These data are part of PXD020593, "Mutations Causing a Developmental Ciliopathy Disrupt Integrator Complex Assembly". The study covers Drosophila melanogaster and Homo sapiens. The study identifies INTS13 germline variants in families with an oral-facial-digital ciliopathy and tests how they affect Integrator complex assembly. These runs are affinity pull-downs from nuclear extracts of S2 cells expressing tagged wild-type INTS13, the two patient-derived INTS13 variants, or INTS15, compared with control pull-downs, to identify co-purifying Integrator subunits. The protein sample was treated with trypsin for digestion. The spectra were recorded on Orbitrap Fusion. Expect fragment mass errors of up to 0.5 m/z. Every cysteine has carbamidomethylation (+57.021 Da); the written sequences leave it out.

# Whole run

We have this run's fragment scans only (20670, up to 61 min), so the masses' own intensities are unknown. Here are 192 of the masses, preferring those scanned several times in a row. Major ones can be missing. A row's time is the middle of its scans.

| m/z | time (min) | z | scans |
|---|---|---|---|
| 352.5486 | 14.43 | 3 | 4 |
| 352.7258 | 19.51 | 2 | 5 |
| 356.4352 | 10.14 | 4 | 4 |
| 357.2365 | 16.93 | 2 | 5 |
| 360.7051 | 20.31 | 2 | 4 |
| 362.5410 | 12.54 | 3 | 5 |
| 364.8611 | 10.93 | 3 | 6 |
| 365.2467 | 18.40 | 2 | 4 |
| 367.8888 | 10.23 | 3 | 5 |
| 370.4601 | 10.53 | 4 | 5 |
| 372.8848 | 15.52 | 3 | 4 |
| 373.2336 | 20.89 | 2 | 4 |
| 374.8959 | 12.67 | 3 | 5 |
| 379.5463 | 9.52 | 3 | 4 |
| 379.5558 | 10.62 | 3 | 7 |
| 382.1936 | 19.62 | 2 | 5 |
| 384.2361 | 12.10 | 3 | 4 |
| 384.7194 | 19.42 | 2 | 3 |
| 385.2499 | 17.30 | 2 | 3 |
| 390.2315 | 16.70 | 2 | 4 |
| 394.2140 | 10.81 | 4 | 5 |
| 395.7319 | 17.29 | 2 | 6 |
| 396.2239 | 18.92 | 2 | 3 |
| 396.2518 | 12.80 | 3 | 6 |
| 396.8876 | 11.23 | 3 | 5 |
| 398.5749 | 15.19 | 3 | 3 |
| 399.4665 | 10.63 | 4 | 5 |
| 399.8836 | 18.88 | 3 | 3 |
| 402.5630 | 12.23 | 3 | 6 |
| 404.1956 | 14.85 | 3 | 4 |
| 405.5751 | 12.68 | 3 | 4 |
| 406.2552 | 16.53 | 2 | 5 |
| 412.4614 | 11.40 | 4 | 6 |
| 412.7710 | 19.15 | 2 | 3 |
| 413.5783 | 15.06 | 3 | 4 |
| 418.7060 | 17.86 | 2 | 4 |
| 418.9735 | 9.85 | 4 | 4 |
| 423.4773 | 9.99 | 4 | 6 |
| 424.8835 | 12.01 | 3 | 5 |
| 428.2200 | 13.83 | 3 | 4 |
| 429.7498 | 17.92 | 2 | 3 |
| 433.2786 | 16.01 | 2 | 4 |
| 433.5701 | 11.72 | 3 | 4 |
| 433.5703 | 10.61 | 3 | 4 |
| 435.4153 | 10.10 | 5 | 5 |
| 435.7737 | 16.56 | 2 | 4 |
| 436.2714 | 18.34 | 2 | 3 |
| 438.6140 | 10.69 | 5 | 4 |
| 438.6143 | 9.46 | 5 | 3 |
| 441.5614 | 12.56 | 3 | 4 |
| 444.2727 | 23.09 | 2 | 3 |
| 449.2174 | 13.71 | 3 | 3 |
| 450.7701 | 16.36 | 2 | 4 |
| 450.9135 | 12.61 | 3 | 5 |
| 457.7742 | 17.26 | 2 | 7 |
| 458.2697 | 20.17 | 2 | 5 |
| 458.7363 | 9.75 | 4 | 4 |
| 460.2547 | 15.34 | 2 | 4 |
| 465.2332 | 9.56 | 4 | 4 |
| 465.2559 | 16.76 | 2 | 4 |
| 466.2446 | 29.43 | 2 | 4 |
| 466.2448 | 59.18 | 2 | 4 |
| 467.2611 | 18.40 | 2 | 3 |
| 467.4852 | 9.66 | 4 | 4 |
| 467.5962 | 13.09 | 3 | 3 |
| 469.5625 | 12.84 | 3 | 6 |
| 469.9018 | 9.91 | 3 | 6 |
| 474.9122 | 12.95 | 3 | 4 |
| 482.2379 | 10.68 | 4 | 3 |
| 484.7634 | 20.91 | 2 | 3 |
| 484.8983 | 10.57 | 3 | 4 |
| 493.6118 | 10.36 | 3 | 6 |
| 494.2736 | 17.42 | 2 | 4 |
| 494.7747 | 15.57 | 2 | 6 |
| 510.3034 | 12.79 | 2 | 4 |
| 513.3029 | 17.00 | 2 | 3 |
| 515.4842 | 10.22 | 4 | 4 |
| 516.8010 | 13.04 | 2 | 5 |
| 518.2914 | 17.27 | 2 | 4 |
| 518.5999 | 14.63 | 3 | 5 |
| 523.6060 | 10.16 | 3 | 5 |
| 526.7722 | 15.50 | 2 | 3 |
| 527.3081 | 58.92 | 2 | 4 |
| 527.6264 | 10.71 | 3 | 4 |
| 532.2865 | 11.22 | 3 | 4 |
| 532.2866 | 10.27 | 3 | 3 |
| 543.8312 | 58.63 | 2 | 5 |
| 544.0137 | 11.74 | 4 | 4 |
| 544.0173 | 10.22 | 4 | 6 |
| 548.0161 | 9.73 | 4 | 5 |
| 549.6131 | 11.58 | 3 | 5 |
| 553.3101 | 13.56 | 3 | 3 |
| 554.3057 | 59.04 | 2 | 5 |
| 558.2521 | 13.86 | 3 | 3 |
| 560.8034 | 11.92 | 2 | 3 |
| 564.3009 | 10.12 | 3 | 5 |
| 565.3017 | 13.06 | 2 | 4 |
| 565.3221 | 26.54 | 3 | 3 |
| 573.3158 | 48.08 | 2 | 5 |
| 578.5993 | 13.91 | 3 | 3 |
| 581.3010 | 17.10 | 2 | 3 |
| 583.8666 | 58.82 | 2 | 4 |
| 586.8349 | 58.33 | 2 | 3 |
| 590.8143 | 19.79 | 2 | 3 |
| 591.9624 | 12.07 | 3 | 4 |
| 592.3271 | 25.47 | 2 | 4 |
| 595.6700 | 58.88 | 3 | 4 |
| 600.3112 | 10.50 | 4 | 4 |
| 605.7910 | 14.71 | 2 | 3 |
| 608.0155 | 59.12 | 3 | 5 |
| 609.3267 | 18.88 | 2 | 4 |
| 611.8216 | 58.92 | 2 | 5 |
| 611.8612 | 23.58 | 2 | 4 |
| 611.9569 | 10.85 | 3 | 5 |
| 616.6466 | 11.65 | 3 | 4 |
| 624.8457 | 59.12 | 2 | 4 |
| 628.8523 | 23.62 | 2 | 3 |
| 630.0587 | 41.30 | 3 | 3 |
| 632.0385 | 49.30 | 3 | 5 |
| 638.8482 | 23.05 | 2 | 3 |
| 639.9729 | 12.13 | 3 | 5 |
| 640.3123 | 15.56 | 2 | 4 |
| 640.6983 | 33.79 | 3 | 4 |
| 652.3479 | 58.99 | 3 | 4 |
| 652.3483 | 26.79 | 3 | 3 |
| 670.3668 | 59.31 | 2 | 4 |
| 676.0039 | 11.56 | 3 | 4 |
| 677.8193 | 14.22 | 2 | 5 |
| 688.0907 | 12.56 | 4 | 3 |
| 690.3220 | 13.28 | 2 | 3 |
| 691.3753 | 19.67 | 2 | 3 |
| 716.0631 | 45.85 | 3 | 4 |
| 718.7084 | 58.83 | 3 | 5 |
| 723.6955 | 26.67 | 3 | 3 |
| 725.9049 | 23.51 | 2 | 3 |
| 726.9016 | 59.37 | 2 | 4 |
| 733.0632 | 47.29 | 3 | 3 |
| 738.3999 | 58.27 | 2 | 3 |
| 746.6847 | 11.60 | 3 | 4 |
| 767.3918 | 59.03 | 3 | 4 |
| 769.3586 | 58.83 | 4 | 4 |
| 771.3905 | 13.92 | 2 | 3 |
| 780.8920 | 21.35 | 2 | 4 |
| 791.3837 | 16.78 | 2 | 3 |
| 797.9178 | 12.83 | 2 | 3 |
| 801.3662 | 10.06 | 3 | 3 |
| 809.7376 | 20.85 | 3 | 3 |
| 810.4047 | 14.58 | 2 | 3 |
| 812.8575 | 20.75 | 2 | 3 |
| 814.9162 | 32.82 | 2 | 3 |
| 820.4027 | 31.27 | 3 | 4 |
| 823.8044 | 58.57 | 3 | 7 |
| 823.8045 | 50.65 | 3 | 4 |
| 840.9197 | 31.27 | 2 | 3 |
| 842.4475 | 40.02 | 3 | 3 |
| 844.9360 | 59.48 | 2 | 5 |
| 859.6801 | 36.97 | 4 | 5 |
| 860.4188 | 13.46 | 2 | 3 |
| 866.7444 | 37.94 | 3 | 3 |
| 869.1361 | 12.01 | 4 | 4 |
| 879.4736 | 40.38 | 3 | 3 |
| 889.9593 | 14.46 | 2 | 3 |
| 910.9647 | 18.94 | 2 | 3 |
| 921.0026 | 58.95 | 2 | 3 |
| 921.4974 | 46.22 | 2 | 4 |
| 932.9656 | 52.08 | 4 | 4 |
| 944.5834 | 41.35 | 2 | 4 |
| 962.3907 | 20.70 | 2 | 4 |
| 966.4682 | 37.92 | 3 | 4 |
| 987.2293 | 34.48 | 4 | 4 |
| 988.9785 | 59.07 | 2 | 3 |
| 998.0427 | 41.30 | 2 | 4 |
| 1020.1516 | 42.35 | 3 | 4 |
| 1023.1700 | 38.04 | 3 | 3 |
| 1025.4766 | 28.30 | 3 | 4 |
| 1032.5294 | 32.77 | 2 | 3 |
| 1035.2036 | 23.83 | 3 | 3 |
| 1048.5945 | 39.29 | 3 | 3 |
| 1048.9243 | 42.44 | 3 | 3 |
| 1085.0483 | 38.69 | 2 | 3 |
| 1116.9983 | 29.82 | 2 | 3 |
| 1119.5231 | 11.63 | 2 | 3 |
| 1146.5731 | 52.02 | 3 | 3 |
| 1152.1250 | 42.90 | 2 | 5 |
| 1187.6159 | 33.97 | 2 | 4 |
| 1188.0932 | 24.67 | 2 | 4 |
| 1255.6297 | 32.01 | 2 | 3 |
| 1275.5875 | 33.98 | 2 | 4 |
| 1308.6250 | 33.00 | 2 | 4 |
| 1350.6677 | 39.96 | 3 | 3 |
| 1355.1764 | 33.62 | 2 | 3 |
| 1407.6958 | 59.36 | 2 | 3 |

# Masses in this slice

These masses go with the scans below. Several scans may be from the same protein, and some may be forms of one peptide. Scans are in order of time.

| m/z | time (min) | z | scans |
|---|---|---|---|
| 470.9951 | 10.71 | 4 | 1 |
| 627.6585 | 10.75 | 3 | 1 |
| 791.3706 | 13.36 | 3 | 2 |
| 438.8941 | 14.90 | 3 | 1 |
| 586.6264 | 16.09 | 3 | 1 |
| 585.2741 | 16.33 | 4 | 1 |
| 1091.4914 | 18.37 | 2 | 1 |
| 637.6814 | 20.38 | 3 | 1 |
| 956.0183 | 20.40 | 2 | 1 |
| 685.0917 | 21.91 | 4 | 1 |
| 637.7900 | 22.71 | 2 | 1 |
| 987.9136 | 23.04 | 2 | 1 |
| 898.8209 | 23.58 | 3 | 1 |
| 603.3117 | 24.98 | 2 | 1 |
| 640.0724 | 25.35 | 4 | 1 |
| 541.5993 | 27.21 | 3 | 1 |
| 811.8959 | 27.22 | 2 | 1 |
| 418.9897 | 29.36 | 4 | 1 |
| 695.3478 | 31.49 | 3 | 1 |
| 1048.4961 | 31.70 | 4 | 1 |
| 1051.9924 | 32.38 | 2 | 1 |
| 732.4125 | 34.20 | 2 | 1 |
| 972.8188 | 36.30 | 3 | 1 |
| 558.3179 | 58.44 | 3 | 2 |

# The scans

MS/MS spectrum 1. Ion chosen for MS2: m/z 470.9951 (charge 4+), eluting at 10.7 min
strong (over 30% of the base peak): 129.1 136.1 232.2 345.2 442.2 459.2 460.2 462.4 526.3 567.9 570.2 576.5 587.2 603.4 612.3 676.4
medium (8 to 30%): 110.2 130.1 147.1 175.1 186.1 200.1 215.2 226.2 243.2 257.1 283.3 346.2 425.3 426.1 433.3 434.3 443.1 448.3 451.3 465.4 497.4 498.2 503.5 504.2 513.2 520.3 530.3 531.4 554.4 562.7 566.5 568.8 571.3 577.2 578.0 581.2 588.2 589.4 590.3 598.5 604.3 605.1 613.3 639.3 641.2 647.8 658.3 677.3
Rank 1: GAGVGGHHHLAGTAAGANIGR (confidence 99%)
Ions assigned: b13-H2O^2 (567.9); y4 (459.2); b2 (129.1); y6 (587.2); b14^2 (612.3); y2 (232.2); b10^2 (462.4); b16^2 (676.4); y3 (345.2); b12^2 (526.3); y4 13C (460.2); y1 (175.1); b15^2 (647.8); y6 13C (588.2); y5 (530.3); y7 (658.3); b3 (186.1); y5-NH3 or b18^3 (513.2)

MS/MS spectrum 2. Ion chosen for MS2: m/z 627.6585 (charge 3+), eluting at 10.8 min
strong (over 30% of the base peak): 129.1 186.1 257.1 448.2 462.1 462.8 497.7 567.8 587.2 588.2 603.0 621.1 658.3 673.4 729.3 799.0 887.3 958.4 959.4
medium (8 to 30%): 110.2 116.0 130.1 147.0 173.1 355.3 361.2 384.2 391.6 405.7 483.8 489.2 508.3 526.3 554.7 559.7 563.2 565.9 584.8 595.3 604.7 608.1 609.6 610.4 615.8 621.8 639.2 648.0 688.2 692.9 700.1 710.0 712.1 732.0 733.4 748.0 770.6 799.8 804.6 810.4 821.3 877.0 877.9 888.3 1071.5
Same neutral mass as scan 1, at another charge and at about the same time. Recurring here: that scan's b2, b3, b10^2, b12^2, b15^2, y6 and y7.
Rank 1: GAGVGGHHHLAGTAAGANIGR (confidence 99%)
Ions assigned: b2 (129.1); y7 (658.3); y6 (587.2); y11 (958.4); y17^2 (799.0); b11^2 (497.7); b3 (186.1); b10^2 (462.1); y10 (887.3); b8 or y14^2 (673.4); y8 (729.3); y6 13C (588.2); y11 13C (959.4); b13-H2O^2 (567.8); b9^2 (405.7); b12^2 (526.3); b9 (810.4); b15^2 (648.0); precursor-H2O^3 (621.8); y13^2 (604.7); y19^2 (877.0); y12 (1071.5); y10 13C (888.3); imm H (110.2); y16^2 (770.6); y3^2 (173.1); b17^2 (712.1)

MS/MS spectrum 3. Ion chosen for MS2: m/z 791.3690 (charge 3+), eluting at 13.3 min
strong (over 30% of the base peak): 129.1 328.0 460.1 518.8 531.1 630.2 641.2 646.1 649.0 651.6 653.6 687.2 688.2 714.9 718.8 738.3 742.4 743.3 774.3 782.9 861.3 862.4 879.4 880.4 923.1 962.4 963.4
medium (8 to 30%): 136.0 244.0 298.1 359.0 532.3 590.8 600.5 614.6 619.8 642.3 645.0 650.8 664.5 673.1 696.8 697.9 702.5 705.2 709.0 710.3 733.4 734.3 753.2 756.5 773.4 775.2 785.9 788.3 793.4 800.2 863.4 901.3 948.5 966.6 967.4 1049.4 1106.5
Rank 1: DDPLSSHKEEGAGSTSSGVATSPR (confidence 99%)
Ions assigned: y9 (861.3); y7 (687.2); y8 (774.3); y5 (531.1); y22^3 (714.9); y9 13C (862.4); y19^2 (923.1); y6 (630.2); y4 (460.1); y10 (962.4); y18^2 (879.4); b3 (328.0); y7 13C (688.2); b14-H2O^2 (696.8); y12 (1106.5); y5 13C (532.3); b15^2 (756.5); y23^3 (753.2); y20^2 (966.6); y11 (1049.4); b19^3 (614.6); b16^2 (800.2); y8 13C (775.2); y3 (359.0); b23^3 (733.4)

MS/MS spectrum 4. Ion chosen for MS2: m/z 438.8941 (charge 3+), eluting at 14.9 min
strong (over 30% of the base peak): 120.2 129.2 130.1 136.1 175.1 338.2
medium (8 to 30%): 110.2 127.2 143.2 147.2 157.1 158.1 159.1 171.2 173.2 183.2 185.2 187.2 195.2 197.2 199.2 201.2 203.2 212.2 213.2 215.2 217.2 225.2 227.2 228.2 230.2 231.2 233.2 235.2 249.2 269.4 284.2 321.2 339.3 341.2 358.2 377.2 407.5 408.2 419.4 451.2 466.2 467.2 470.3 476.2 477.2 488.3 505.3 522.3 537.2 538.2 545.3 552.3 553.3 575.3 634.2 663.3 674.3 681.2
Rank 1: KTQFEETIYR (confidence 99%)
Ions assigned: y1 (175.1); imm F (120.2); y2 (338.2); imm Y (136.1); y3 (451.2); y4 (552.3); y1-H2O (157.1); y5 (681.2); b2 (230.2); y5^2 or b3-NH3 (341.2); y4 13C (553.3); b5 (634.2); b4 (505.3); b3 (358.2)

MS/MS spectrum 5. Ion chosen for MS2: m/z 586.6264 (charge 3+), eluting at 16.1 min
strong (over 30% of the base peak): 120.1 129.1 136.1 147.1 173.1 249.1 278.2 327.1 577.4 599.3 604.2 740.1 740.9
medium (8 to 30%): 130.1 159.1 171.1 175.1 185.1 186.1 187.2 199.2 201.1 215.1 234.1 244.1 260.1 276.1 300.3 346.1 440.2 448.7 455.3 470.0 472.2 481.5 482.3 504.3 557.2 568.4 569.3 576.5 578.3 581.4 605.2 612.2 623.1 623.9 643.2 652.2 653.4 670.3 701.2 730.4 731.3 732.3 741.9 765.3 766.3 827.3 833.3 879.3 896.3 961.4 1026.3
Rank 1: SLDHQAINFKPNDMK (confidence 99%)
Ions assigned: y1-H2O (129.1); b13^2 (740.9); y5 (604.2); y2 (278.2); y1 (147.1); a2 (173.1); imm F (120.1); b6^2 (327.1); b6 (652.2); b7 (765.3); y7 or b8 (879.3); y5 13C (605.2); y2-H2O (260.1); y7^2 or b8^2 (440.2); b2 (201.1); b7 13C (766.3)

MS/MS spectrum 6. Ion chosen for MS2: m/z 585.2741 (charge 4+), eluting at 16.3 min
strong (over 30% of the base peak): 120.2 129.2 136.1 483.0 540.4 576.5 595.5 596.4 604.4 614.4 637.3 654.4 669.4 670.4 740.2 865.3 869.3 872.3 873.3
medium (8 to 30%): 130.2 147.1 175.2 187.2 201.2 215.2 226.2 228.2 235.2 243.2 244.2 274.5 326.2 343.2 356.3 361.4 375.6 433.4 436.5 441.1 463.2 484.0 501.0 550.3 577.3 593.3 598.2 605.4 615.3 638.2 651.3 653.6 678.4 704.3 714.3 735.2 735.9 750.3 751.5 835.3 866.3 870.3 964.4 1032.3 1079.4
Rank 1: GTSHQSAAEYVQDVDLSSCKR (confidence 99%)
Ions assigned: imm Y (136.1); y10^2 (604.4); b9 (869.3); y5 (637.3); y7 (865.3); y9^2 (540.4); b8 (740.2); y11^2 (653.6); b9 13C (870.3); y6 (750.3); y1 (175.2); y9 (1079.4); y3 (463.2); y4 (550.3); y12^2 (735.2); y5 13C (638.2); y8 (964.4); y7 13C (866.3); y14^2 (835.3); b10 (1032.3); b7-H2O (651.3); y6^2 (375.6); b6 (598.2)

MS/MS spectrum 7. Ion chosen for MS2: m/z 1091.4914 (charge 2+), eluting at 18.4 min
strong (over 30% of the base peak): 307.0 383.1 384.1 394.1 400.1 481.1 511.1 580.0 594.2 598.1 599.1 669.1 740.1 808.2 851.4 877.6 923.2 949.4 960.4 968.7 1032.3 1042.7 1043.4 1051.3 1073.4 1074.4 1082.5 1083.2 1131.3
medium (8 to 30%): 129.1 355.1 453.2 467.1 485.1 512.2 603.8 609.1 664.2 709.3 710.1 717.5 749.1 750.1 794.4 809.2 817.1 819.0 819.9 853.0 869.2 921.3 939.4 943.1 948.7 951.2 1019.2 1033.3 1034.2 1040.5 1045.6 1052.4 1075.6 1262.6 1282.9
Against scan 6, this peptide measures about 156.10 Da lighter. The peaks in common include scan 6's b6, b8, b9 and b10. Shifted by that mass: scan 6's y3 to 307.0 (y2 here), y4 to 394.1 (y3 here), y5 to 481.1 (y4 here), y6 to 594.2 (y5 here), y7 to 709.3 (y6 here).
Rank 1: GTSHQSAAEYVQDVDLSSCK (confidence 99%)
Ions assigned: y4 (481.1); b5 (511.1); precursor-H2O^2 (1082.5); b6 (598.1); y2 (307.0); b4 (383.1); y3 (394.1); b10 (1032.3); b7 (669.1); y5 (594.2); b11 (1131.3); b16^2 or b9-H2O (851.4); y8 (923.2); b8 (740.1); y9 (1051.3); y7 (808.2); y6 (709.3); a4 (355.1); y1-H2O (129.1); b9 (869.2); y9 13C (1052.4); b5 13C (512.2)

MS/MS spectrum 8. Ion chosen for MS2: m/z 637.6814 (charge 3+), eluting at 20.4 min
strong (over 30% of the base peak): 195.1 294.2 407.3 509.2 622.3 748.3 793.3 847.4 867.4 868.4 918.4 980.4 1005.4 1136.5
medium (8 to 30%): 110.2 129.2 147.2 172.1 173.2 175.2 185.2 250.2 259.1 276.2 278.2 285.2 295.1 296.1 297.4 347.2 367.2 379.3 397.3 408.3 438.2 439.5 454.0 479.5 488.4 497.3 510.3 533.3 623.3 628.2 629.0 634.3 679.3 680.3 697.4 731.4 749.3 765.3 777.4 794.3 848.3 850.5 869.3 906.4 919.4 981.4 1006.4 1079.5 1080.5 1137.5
Rank 1: SAHAAAIGNLSAVNTSVSIK (confidence 99%)
Ions assigned: b9 (793.3); y7 (748.3); y10 (1005.4); y9 (918.4); y8 (847.4); b6 (509.2); b7 (622.3); y3 (347.2); b8 (679.3); y10 13C (1006.4); b9 13C (794.3); y7 13C (749.3); y6 (634.3); b10^2 (454.0); b5 (438.2); y9 13C (919.4); b4 (367.2); y5 (533.3); b9^2 (397.3); y8 13C (848.3); y1 (147.2); b8 13C (680.3); y7-NH3 (731.4); b10 (906.4); b7 13C (623.3); b6 13C (510.3); b3 (296.1); a9 (765.3); b11^2 (497.3)

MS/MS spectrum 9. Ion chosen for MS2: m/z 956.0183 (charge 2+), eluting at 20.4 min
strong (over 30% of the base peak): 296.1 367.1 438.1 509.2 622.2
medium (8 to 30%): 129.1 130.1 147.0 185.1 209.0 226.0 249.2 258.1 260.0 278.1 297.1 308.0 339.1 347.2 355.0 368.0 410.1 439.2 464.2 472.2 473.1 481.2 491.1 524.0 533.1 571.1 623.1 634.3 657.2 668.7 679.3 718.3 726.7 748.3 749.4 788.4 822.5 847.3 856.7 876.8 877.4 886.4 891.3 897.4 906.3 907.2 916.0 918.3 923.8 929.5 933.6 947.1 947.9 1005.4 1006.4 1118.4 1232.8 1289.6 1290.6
The same neutral mass as scan 8, in a different charge state and at about the same time. Shared peaks include scan 8's b10, y1, y3, y6, y7, y8, y9 and y10.
Rank 1: SAHAAAIGNLSAVNTSVSIK (confidence 99%)
Ions assigned: b6 (509.2); b4 (367.1); b5 (438.1); b3 (296.1); b7 (622.2); y13 (1289.6); y10 (1005.4); y7 (748.3); y3 (347.2); b8 (679.3); y9 (918.3); b10 (906.3); y1-H2O (129.1); precursor-H2O^2 (947.1); y8 (847.3); b5 13C (439.2); a4 (339.1); y6 (634.3); y2 (260.0); b3-H2O (278.1); y11 (1118.4); y1 (147.0); b10 13C (907.2); y10 13C (1006.4); b7 13C (623.1); a6 (481.2); a5 (410.1); y13 13C (1290.6); b4 13C (368.0); b6-H2O (491.1); y7 13C (749.4)

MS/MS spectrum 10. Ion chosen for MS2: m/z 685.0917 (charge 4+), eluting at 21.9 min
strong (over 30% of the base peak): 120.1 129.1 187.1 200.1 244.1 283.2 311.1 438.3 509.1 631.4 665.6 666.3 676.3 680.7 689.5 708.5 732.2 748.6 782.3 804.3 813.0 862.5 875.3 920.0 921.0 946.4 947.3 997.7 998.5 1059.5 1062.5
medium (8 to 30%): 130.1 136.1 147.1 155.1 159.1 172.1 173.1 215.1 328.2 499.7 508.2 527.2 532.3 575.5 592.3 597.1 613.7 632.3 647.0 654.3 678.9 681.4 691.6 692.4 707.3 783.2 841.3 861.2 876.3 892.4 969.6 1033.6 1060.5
Rank 1: QAQDTAGAGVDVEIKLEHPADFSNPK (confidence 99%)
Ions assigned: y16^2 (920.0); y8^2 (438.3); precursor-H2O^4 (680.7); y1-H2O (129.1); y20^3 (708.5); y8 (875.3); y14^2 (813.0); y15^2 (862.5); y21^3 (732.2); y2 (244.1); y13^2 (748.6); y20^2 (1062.5); b2 (200.1); y23^3 (804.3); y19^3 (689.5); imm F (120.1); y8 13C (876.3); y15^3 (575.5); b3 (328.2); a2 (172.1); y5 (592.3); y1 (147.1); b5-NH3 (527.2); y6 (707.3); b7-H2O or b19^3 (654.3); y17^2 (969.6); y19^2 (1033.6); y17^3 (647.0); b6-H2O (597.1)

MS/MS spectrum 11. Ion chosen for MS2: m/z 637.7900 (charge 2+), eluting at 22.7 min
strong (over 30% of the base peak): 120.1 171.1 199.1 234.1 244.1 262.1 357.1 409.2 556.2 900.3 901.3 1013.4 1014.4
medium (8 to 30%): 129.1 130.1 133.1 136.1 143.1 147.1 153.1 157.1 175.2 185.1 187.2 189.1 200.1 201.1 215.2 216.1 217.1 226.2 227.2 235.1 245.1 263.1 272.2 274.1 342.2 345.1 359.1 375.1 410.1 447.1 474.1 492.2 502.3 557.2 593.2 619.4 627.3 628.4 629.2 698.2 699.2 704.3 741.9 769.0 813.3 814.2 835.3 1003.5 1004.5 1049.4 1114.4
Rank 1: CTISDAAFFDK (confidence 99%)
Ions assigned: y8 (900.3); y2 (262.1); y9 or b9 (1013.4); a2 (234.1); b2-H2O or y2-H2O (244.1); y8 13C (901.3); y3 (409.2); b3-H2O (357.1); imm F (120.1); y4 (556.2); y6 (698.2); y1-H2O (129.1); y7 (813.3); y1 (147.1); y5 (627.3); y6 13C (699.2); b3 (375.1); y10 (1114.4); y4 13C (557.2); y7 13C (814.2)

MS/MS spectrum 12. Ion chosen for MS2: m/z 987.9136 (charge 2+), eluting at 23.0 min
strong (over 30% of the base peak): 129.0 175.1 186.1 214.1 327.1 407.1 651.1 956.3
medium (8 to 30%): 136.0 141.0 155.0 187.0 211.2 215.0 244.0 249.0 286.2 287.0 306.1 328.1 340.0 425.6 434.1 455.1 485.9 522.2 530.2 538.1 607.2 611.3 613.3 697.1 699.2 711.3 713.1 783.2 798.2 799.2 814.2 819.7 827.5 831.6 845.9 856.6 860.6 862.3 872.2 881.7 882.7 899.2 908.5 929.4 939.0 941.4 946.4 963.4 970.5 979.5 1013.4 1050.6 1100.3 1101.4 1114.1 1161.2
Rank 1: NVLDGNM(ox)DSNTFEDTMR (confidence 99%)
Ions assigned: b2 (214.1); a2 (186.1); y3 (407.1); y5 (651.1); b3 (327.1); y1 (175.1); y4 (522.2); y8 (1013.4); y7 (899.2); y6 (798.2); b6 (613.3); y9 (1100.3); y2 (306.1)

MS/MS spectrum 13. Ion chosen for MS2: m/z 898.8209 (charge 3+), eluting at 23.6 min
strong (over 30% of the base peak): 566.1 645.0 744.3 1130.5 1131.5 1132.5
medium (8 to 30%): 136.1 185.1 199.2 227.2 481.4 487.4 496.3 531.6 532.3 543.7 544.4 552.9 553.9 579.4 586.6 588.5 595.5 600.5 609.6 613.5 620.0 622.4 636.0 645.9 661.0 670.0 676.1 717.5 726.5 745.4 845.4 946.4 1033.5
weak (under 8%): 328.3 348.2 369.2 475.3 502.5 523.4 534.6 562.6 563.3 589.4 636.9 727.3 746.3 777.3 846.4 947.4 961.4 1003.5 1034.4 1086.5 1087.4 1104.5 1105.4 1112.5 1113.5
Rank 1: ILTPQHGGAQTIAYLPSTTPTATNLK (confidence 99%)
Ions assigned: y11 (1130.5); y11 13C (1131.5); y11^2 (566.1); y7 (744.3); b13^2 (645.0); imm Y (136.1); b11^2 (552.9); y7 13C (745.4); b12^2 (609.6); b14^2 (726.5); b2 (227.2); y10 (1033.5); y9 or y18^2 (946.4); y12^2 (622.4); y8 (845.4); a2 (199.2); b14-H2O^2 (717.5); b11 (1104.5); y11-NH3 (1113.5); y11-H2O (1112.5); b3 (328.3); y4 (475.3); b11-NH3 (1087.4); b11-H2O (1086.5); y10 13C (1034.4); b11 13C (1105.4); b10 (1003.5)

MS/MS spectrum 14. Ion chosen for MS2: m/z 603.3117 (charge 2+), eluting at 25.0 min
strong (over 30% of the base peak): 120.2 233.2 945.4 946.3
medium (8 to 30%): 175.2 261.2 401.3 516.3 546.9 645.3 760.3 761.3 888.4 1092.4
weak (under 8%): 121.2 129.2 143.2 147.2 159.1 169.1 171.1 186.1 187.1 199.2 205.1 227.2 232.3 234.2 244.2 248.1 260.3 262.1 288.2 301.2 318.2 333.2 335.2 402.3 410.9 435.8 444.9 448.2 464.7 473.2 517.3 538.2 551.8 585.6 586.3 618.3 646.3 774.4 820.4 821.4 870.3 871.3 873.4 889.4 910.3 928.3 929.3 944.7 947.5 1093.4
Rank 1: LFGQDEDLLR (confidence 99%)
Ions assigned: y8 (945.4); a2 (233.2); imm F (120.2); y8 13C (946.3); y6 (760.3); b2 (261.2); y5 (645.3); y9 (1092.4); y3 (401.3); y1 (175.2); y4 (516.3); y7 (888.4); y9^2 (546.9); y6 13C (761.3); y9 13C (1093.4); y8-NH3 (928.3); y2 (288.2); y5 13C (646.3); y7-NH3 (871.3); b3 (318.2); y7 13C (889.4); y8-NH3 13C (929.3); y3 13C (402.3); y4 13C (517.3); y8^2 (473.2)

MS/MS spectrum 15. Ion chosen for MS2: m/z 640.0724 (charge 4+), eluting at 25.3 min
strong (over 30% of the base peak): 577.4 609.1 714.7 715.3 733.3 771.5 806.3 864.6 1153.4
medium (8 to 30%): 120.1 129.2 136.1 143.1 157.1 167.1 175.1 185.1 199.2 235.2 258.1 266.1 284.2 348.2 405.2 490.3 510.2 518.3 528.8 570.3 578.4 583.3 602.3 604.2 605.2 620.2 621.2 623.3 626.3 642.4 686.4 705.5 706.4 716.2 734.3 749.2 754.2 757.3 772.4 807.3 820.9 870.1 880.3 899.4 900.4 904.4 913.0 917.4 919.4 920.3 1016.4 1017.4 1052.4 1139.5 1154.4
Rank 1: KSPSYGIPSVIGSMPHISDNSLDR (confidence 99%)
Ions assigned: y10^2 (577.4); y14^2 (771.5); b7 (733.3); y13^2 (714.7); y7 (806.3); y17^3 (609.1); y16^2 (864.6); y10 (1153.4); y8 (919.4); b6 (620.2); y15^2 (820.9); y17^2 (913.0); y10 13C (1154.4); b7 13C (734.3); y5 (604.2); y9^2 (528.8); y7 13C (807.3); y1 (175.1); b10 (1016.4); y8 13C (920.3); imm Y (136.1); y12^2 (686.4); b9-H2O (899.4); b9 (917.4); y1-H2O or b3^2 (157.1); y4 (490.3); y21^3 (749.2); b10 13C (1017.4)

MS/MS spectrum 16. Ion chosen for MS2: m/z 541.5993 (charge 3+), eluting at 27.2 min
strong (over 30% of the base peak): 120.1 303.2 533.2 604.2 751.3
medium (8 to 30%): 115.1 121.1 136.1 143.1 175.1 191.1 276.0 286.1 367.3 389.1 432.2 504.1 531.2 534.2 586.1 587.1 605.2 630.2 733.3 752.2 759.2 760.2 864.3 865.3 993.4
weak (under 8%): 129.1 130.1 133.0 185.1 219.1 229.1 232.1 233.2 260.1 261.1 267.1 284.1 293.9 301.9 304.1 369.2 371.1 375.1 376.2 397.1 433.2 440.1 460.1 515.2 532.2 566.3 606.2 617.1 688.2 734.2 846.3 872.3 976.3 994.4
Rank 1: AALDCVELFATEQR (confidence 99%)
Ions assigned: imm F (120.1); y5 (604.2); y4 (533.2); y6 (751.3); y2 (303.2); y5 13C (605.2); y3 (432.2); y6 13C (752.2); b7 (759.2); y7 (864.3); y4 13C (534.2); y5-H2O (586.1); a2 (115.1); y1 (175.1); b5 (531.2); b6 (630.2); y6-H2O (733.3); y8 (993.4); b2 (143.1); b7 13C (760.2); y7 13C (865.3); y2-NH3 (286.1); y4^2 (267.1); b8 (872.3); b4 (371.1); y8 13C (994.4); y6^2 (376.2); b5 13C (532.2); y4-H2O (515.2); y3 13C (433.2)

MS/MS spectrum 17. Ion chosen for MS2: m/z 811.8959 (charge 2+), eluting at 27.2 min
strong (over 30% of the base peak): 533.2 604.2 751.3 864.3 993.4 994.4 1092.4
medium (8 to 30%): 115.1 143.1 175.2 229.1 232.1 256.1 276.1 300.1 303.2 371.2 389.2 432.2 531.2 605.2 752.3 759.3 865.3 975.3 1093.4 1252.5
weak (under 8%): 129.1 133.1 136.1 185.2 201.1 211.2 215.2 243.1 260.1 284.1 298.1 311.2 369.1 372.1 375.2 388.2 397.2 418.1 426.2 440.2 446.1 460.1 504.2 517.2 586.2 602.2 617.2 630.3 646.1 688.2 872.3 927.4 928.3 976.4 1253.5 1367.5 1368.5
Same neutral mass as scan 16, in a different charge state and at about the same time. The peaks in common include that scan's y1, y2, y3, y4, y5, y6, y7 and y8.
Rank 1: AALDCVELFATEQR (confidence 99%)
Ions assigned: y8 (993.4); y6 (751.3); y5 (604.2); y7 (864.3); y8 13C (994.4); y9 (1092.4); y4 (533.2); y2 (303.2); y6 13C (752.3); b4 (371.2); y9 13C (1093.4); y7 13C (865.3); b2 (143.1); y3 (432.2); y10 (1252.5); b3 (256.1); y1 (175.2); y5 13C (605.2); b5 (531.2); b7 (759.3); a2 (115.1); b6 (630.3); y11 (1367.5); y10 13C (1253.5); y11 13C (1368.5); b8 (872.3); a6 (602.2); b4 13C (372.1); y5-H2O (586.2)

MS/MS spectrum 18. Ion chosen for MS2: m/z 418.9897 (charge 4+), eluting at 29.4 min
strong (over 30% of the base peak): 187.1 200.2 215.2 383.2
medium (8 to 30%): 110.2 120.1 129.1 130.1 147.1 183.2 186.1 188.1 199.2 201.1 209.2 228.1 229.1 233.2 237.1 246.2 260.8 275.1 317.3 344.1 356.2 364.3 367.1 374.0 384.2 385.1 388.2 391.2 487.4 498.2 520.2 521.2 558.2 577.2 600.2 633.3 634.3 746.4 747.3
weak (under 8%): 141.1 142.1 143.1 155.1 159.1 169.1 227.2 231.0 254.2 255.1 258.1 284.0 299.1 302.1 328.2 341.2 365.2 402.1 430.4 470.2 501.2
Rank 1: TILDDAANLLIHHVK (confidence 99%)
Ions assigned: a2 (187.1); b2 (215.2); y3 (383.2); y4 (520.2); y5 (633.3); y6 (746.4); y8^2 (487.4); y1 (147.1); y2-H2O (228.1); y1-H2O (129.1); y6 13C (747.3); b11^2 (577.2); y5 13C (634.3); b5 or y10^2 (558.2); y4 13C (521.2); y4^2 (260.8); y5^2 (317.3); y2 (246.2); y3 13C (384.2); y7^2 (430.4); b3 (328.2)

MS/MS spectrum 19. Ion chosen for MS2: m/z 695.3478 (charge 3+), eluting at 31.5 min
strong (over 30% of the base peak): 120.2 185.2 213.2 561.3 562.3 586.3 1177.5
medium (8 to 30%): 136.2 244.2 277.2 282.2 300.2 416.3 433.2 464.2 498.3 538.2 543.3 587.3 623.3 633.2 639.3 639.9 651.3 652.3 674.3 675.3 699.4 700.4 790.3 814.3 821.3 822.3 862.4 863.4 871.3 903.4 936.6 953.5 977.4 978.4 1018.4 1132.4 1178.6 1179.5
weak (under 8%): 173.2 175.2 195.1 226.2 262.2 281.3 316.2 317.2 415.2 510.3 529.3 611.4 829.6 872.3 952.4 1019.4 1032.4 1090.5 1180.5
Rank 1: GHTELIYGFNMFLPPGYK (confidence 99%)
Ions assigned: y5 (561.3); imm F (120.2); y5 13C (562.3); b4^2 (213.2); y6 (674.3); imm Y (136.2); b6 (651.3); y7 (821.3); y4 (464.2); b8 (871.3); b5 (538.2); b7 (814.3); y5-H2O (543.3); y16-H2O^2 (936.6); y6 13C (675.3); y7 13C (822.3); b6-H2O (633.2); b6 13C (652.3); b10 (1132.4); a6 or b11-H2O^2 (623.3); b9 (1018.4); b2 (195.1); b8 13C (872.3); y5^2 (281.3); b9 13C (1019.4); y8 (952.4)

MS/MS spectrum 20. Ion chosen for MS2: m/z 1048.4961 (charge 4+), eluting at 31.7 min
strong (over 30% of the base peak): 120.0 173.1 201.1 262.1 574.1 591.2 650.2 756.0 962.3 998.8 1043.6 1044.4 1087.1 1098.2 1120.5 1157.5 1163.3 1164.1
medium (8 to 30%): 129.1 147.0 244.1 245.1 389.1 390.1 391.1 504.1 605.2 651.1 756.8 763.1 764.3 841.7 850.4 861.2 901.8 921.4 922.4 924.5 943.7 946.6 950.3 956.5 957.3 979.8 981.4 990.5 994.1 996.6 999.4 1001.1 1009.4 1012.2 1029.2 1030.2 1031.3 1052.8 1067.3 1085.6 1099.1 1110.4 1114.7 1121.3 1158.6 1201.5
Rank 1: SLFNEIETLYDERHDQEDDAMEPFGPHLVLPYKDK (confidence 90%)
Ions assigned: y29^3 (1163.3); y28^3 (1120.5); y5 (650.2); a2 (173.1); b2 (201.1); y13^2 (756.0); imm F (120.0); y2 (262.1); b5 (591.2); y2-H2O (244.1); y1-H2O (129.1); y5 13C (651.1); y22^3 (861.2); y1 (147.0)

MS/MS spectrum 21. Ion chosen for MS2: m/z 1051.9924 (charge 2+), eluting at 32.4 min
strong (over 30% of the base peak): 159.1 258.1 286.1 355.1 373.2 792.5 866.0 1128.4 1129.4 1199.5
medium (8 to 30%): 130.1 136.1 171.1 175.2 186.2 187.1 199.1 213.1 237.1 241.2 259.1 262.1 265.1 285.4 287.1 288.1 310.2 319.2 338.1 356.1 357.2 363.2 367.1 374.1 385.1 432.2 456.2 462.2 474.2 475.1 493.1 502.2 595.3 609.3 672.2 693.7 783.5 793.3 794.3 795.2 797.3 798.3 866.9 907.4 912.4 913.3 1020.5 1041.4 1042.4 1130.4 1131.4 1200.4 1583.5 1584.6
Rank 1: WVSFPTWASEDSTFVTSR (confidence 99%)
Ions assigned: a2 (258.1); b2 (286.1); y14^2 (792.5); y10 (1128.4); b3-H2O (355.1); b3 (373.2); y11 (1199.5); y10 13C (1129.4); y15^2 (866.0); y3 (363.2); y7 (797.3); y11 13C (1200.4); y8 (912.4); y9 (1041.4); y4 (462.2); b4-H2O (502.2); y7 13C (798.3); y8 13C (913.3); y14 (1583.5); b3 13C (374.1); y9 13C (1042.4); y2 (262.1); y5 (609.3); y1 (175.2)

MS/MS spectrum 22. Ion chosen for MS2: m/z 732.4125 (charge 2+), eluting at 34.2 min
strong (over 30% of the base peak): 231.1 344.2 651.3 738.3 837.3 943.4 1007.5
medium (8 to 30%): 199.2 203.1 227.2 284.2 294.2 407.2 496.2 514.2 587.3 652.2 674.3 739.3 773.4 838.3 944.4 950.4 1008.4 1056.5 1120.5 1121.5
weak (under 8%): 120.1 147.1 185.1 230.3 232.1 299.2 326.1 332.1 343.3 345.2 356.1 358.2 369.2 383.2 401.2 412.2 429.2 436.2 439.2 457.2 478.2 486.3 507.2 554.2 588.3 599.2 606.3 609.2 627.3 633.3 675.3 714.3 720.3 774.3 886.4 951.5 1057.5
Rank 1: TELLGLVSPFLM(ox)K (confidence 99%)
Ions assigned: b2 (231.1); b3 (344.2); y9 (1007.5); y6 (738.3); y5 (651.3); y7 (837.3); y9 13C (1008.4); a2 (203.1); y10 (1120.5); y2 (294.2); y6 13C (739.3); b5-H2O (496.2); y8 (950.4); y5 13C (652.2); y7 13C (838.3); y10 13C (1121.5); y3 (407.2); b5 (514.2); b6-H2O (609.2); b3-H2O (326.1); b6 (627.3); b4 (457.2); a5 (486.3); a4 (429.2); y6-H2O (720.3); imm F (120.1); b10 (1057.5); y1 (147.1); y8 13C (951.5); b4-H2O (439.2); y4 (554.2); y5-H2O (633.3)

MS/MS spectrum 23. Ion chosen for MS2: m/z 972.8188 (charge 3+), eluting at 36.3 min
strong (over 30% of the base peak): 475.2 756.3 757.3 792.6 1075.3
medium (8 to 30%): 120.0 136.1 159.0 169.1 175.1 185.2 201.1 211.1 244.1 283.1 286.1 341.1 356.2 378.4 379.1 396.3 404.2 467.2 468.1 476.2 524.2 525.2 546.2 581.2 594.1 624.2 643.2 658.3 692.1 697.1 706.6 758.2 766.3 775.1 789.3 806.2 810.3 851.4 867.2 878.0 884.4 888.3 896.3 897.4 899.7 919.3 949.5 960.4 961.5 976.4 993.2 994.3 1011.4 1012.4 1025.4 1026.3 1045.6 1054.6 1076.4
Rank 1: WFTDFLGPPSGQPAGGLIDGM(ox)PLAATQR (confidence 90%)
Ions assigned: y7 (756.3); y10 (1075.3); y16^2 (792.6); y4 (475.2); y7 13C (757.3); y3 (404.2); y10 13C (1076.4); y9 (960.4); y21^2 (1025.4); y5 (546.2); b6 (810.3); imm F (120.0); imm W (159.0); y1 (175.1); b5 (697.1); y4 13C (476.2)

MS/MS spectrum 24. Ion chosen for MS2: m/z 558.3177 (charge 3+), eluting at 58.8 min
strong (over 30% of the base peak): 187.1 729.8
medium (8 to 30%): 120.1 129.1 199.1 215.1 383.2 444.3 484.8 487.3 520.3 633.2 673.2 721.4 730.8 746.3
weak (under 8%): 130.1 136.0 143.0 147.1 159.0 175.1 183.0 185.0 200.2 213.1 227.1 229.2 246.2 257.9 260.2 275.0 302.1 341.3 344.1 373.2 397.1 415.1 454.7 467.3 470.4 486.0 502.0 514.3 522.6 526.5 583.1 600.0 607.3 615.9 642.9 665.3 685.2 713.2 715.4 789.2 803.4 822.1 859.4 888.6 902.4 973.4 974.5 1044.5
The same neutral mass as scan 18, at another charge, but 29 min later. Recurring here: scan 18's b2, y1, y2, y3, y4, y5, y6 and y8^2.
Rank 1: TILDDAANLLIHHVK (confidence 99%)
Ions assigned: a2 (187.1); y13^2 (729.8); b2 (215.1); y6 (746.3); y5 (633.2); y3 (383.2); y4 (520.3); y1-H2O (129.1); y13-NH3^2 or y13-H2O^2 (721.4); y8^2 (487.3); y12^2 (673.2); y8 (973.4); y9 (1044.5); y7 (859.4); y1 (147.1); y2 (246.2); y11^2 (615.9); y8 13C (974.5)

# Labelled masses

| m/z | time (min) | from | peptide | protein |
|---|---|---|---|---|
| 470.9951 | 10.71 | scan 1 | GAGVGGHHHLAGTAAGANIGR | Sin3A |
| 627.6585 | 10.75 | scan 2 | GAGVGGHHHLAGTAAGANIGR | Sin3A |
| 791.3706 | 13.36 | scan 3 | DDPLSSHKEEGAGSTSSGVATSPR | Sin3A |
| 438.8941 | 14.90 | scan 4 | KTQFEETIYR | Sin3A |
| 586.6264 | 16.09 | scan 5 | SLDHQAINFKPNDMK | Sin3A |
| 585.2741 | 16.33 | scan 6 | GTSHQSAAEYVQDVDLSSCKR | Sin3A |
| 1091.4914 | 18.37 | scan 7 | GTSHQSAAEYVQDVDLSSCK | Sin3A |
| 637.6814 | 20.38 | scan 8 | SAHAAAIGNLSAVNTSVSIK | Sin3A |
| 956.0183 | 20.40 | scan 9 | SAHAAAIGNLSAVNTSVSIK | Sin3A |
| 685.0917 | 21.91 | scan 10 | QAQDTAGAGVDVEIKLEHPADFSNPK | Sin3A |
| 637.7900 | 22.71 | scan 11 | CTISDAAFFDK | Sin3A |
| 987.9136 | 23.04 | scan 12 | NVLDGNM(ox)DSNTFEDTMR | Sin3A |
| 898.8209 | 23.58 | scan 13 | ILTPQHGGAQTIAYLPSTTPTATNLK | Sin3A |
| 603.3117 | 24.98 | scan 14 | LFGQDEDLLR | Sin3A |
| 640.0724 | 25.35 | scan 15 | KSPSYGIPSVIGSMPHISDNSLDR | Sin3A |
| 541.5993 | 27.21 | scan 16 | AALDCVELFATEQR | Sin3A |
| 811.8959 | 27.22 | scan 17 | AALDCVELFATEQR | Sin3A |
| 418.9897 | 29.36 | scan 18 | TILDDAANLLIHHVK | Sin3A |
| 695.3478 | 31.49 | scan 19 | GHTELIYGFNMFLPPGYK | Sin3A |
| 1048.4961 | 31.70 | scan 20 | SLFNEIETLYDERHDQEDDAMEPFGPHLVLPYKDK | Sin3A |
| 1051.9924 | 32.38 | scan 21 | WVSFPTWASEDSTFVTSR | Sin3A |
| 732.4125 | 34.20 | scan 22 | TELLGLVSPFLM(ox)K | Sin3A |
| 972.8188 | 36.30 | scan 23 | WFTDFLGPPSGQPAGGLIDGM(ox)PLAATQR | Sin3A |
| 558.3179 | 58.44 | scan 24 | TILDDAANLLIHHVK | Sin3A |

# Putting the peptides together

- Scans 1, 2, 3, 4, 5, 6, 7, 8, 9, 10, 11, 12, 13, 14, 15, 16, 17, 18, 19, 20, 21, 22, 23 and 24: 20 peptides of Paired amphipathic helix protein Sin3a (Sin3A, A0A0B4K765). These scans cover residues 77-102, 323-340, 630-639, 708-727, 769-789, 830-853, 917-927, 956-968, 975-1002, 1015-1035, 1067-1094, 1215-1229, 1235-1284, 1435-1484, 1574-1590 and 1622-1635 of its 2066 residues.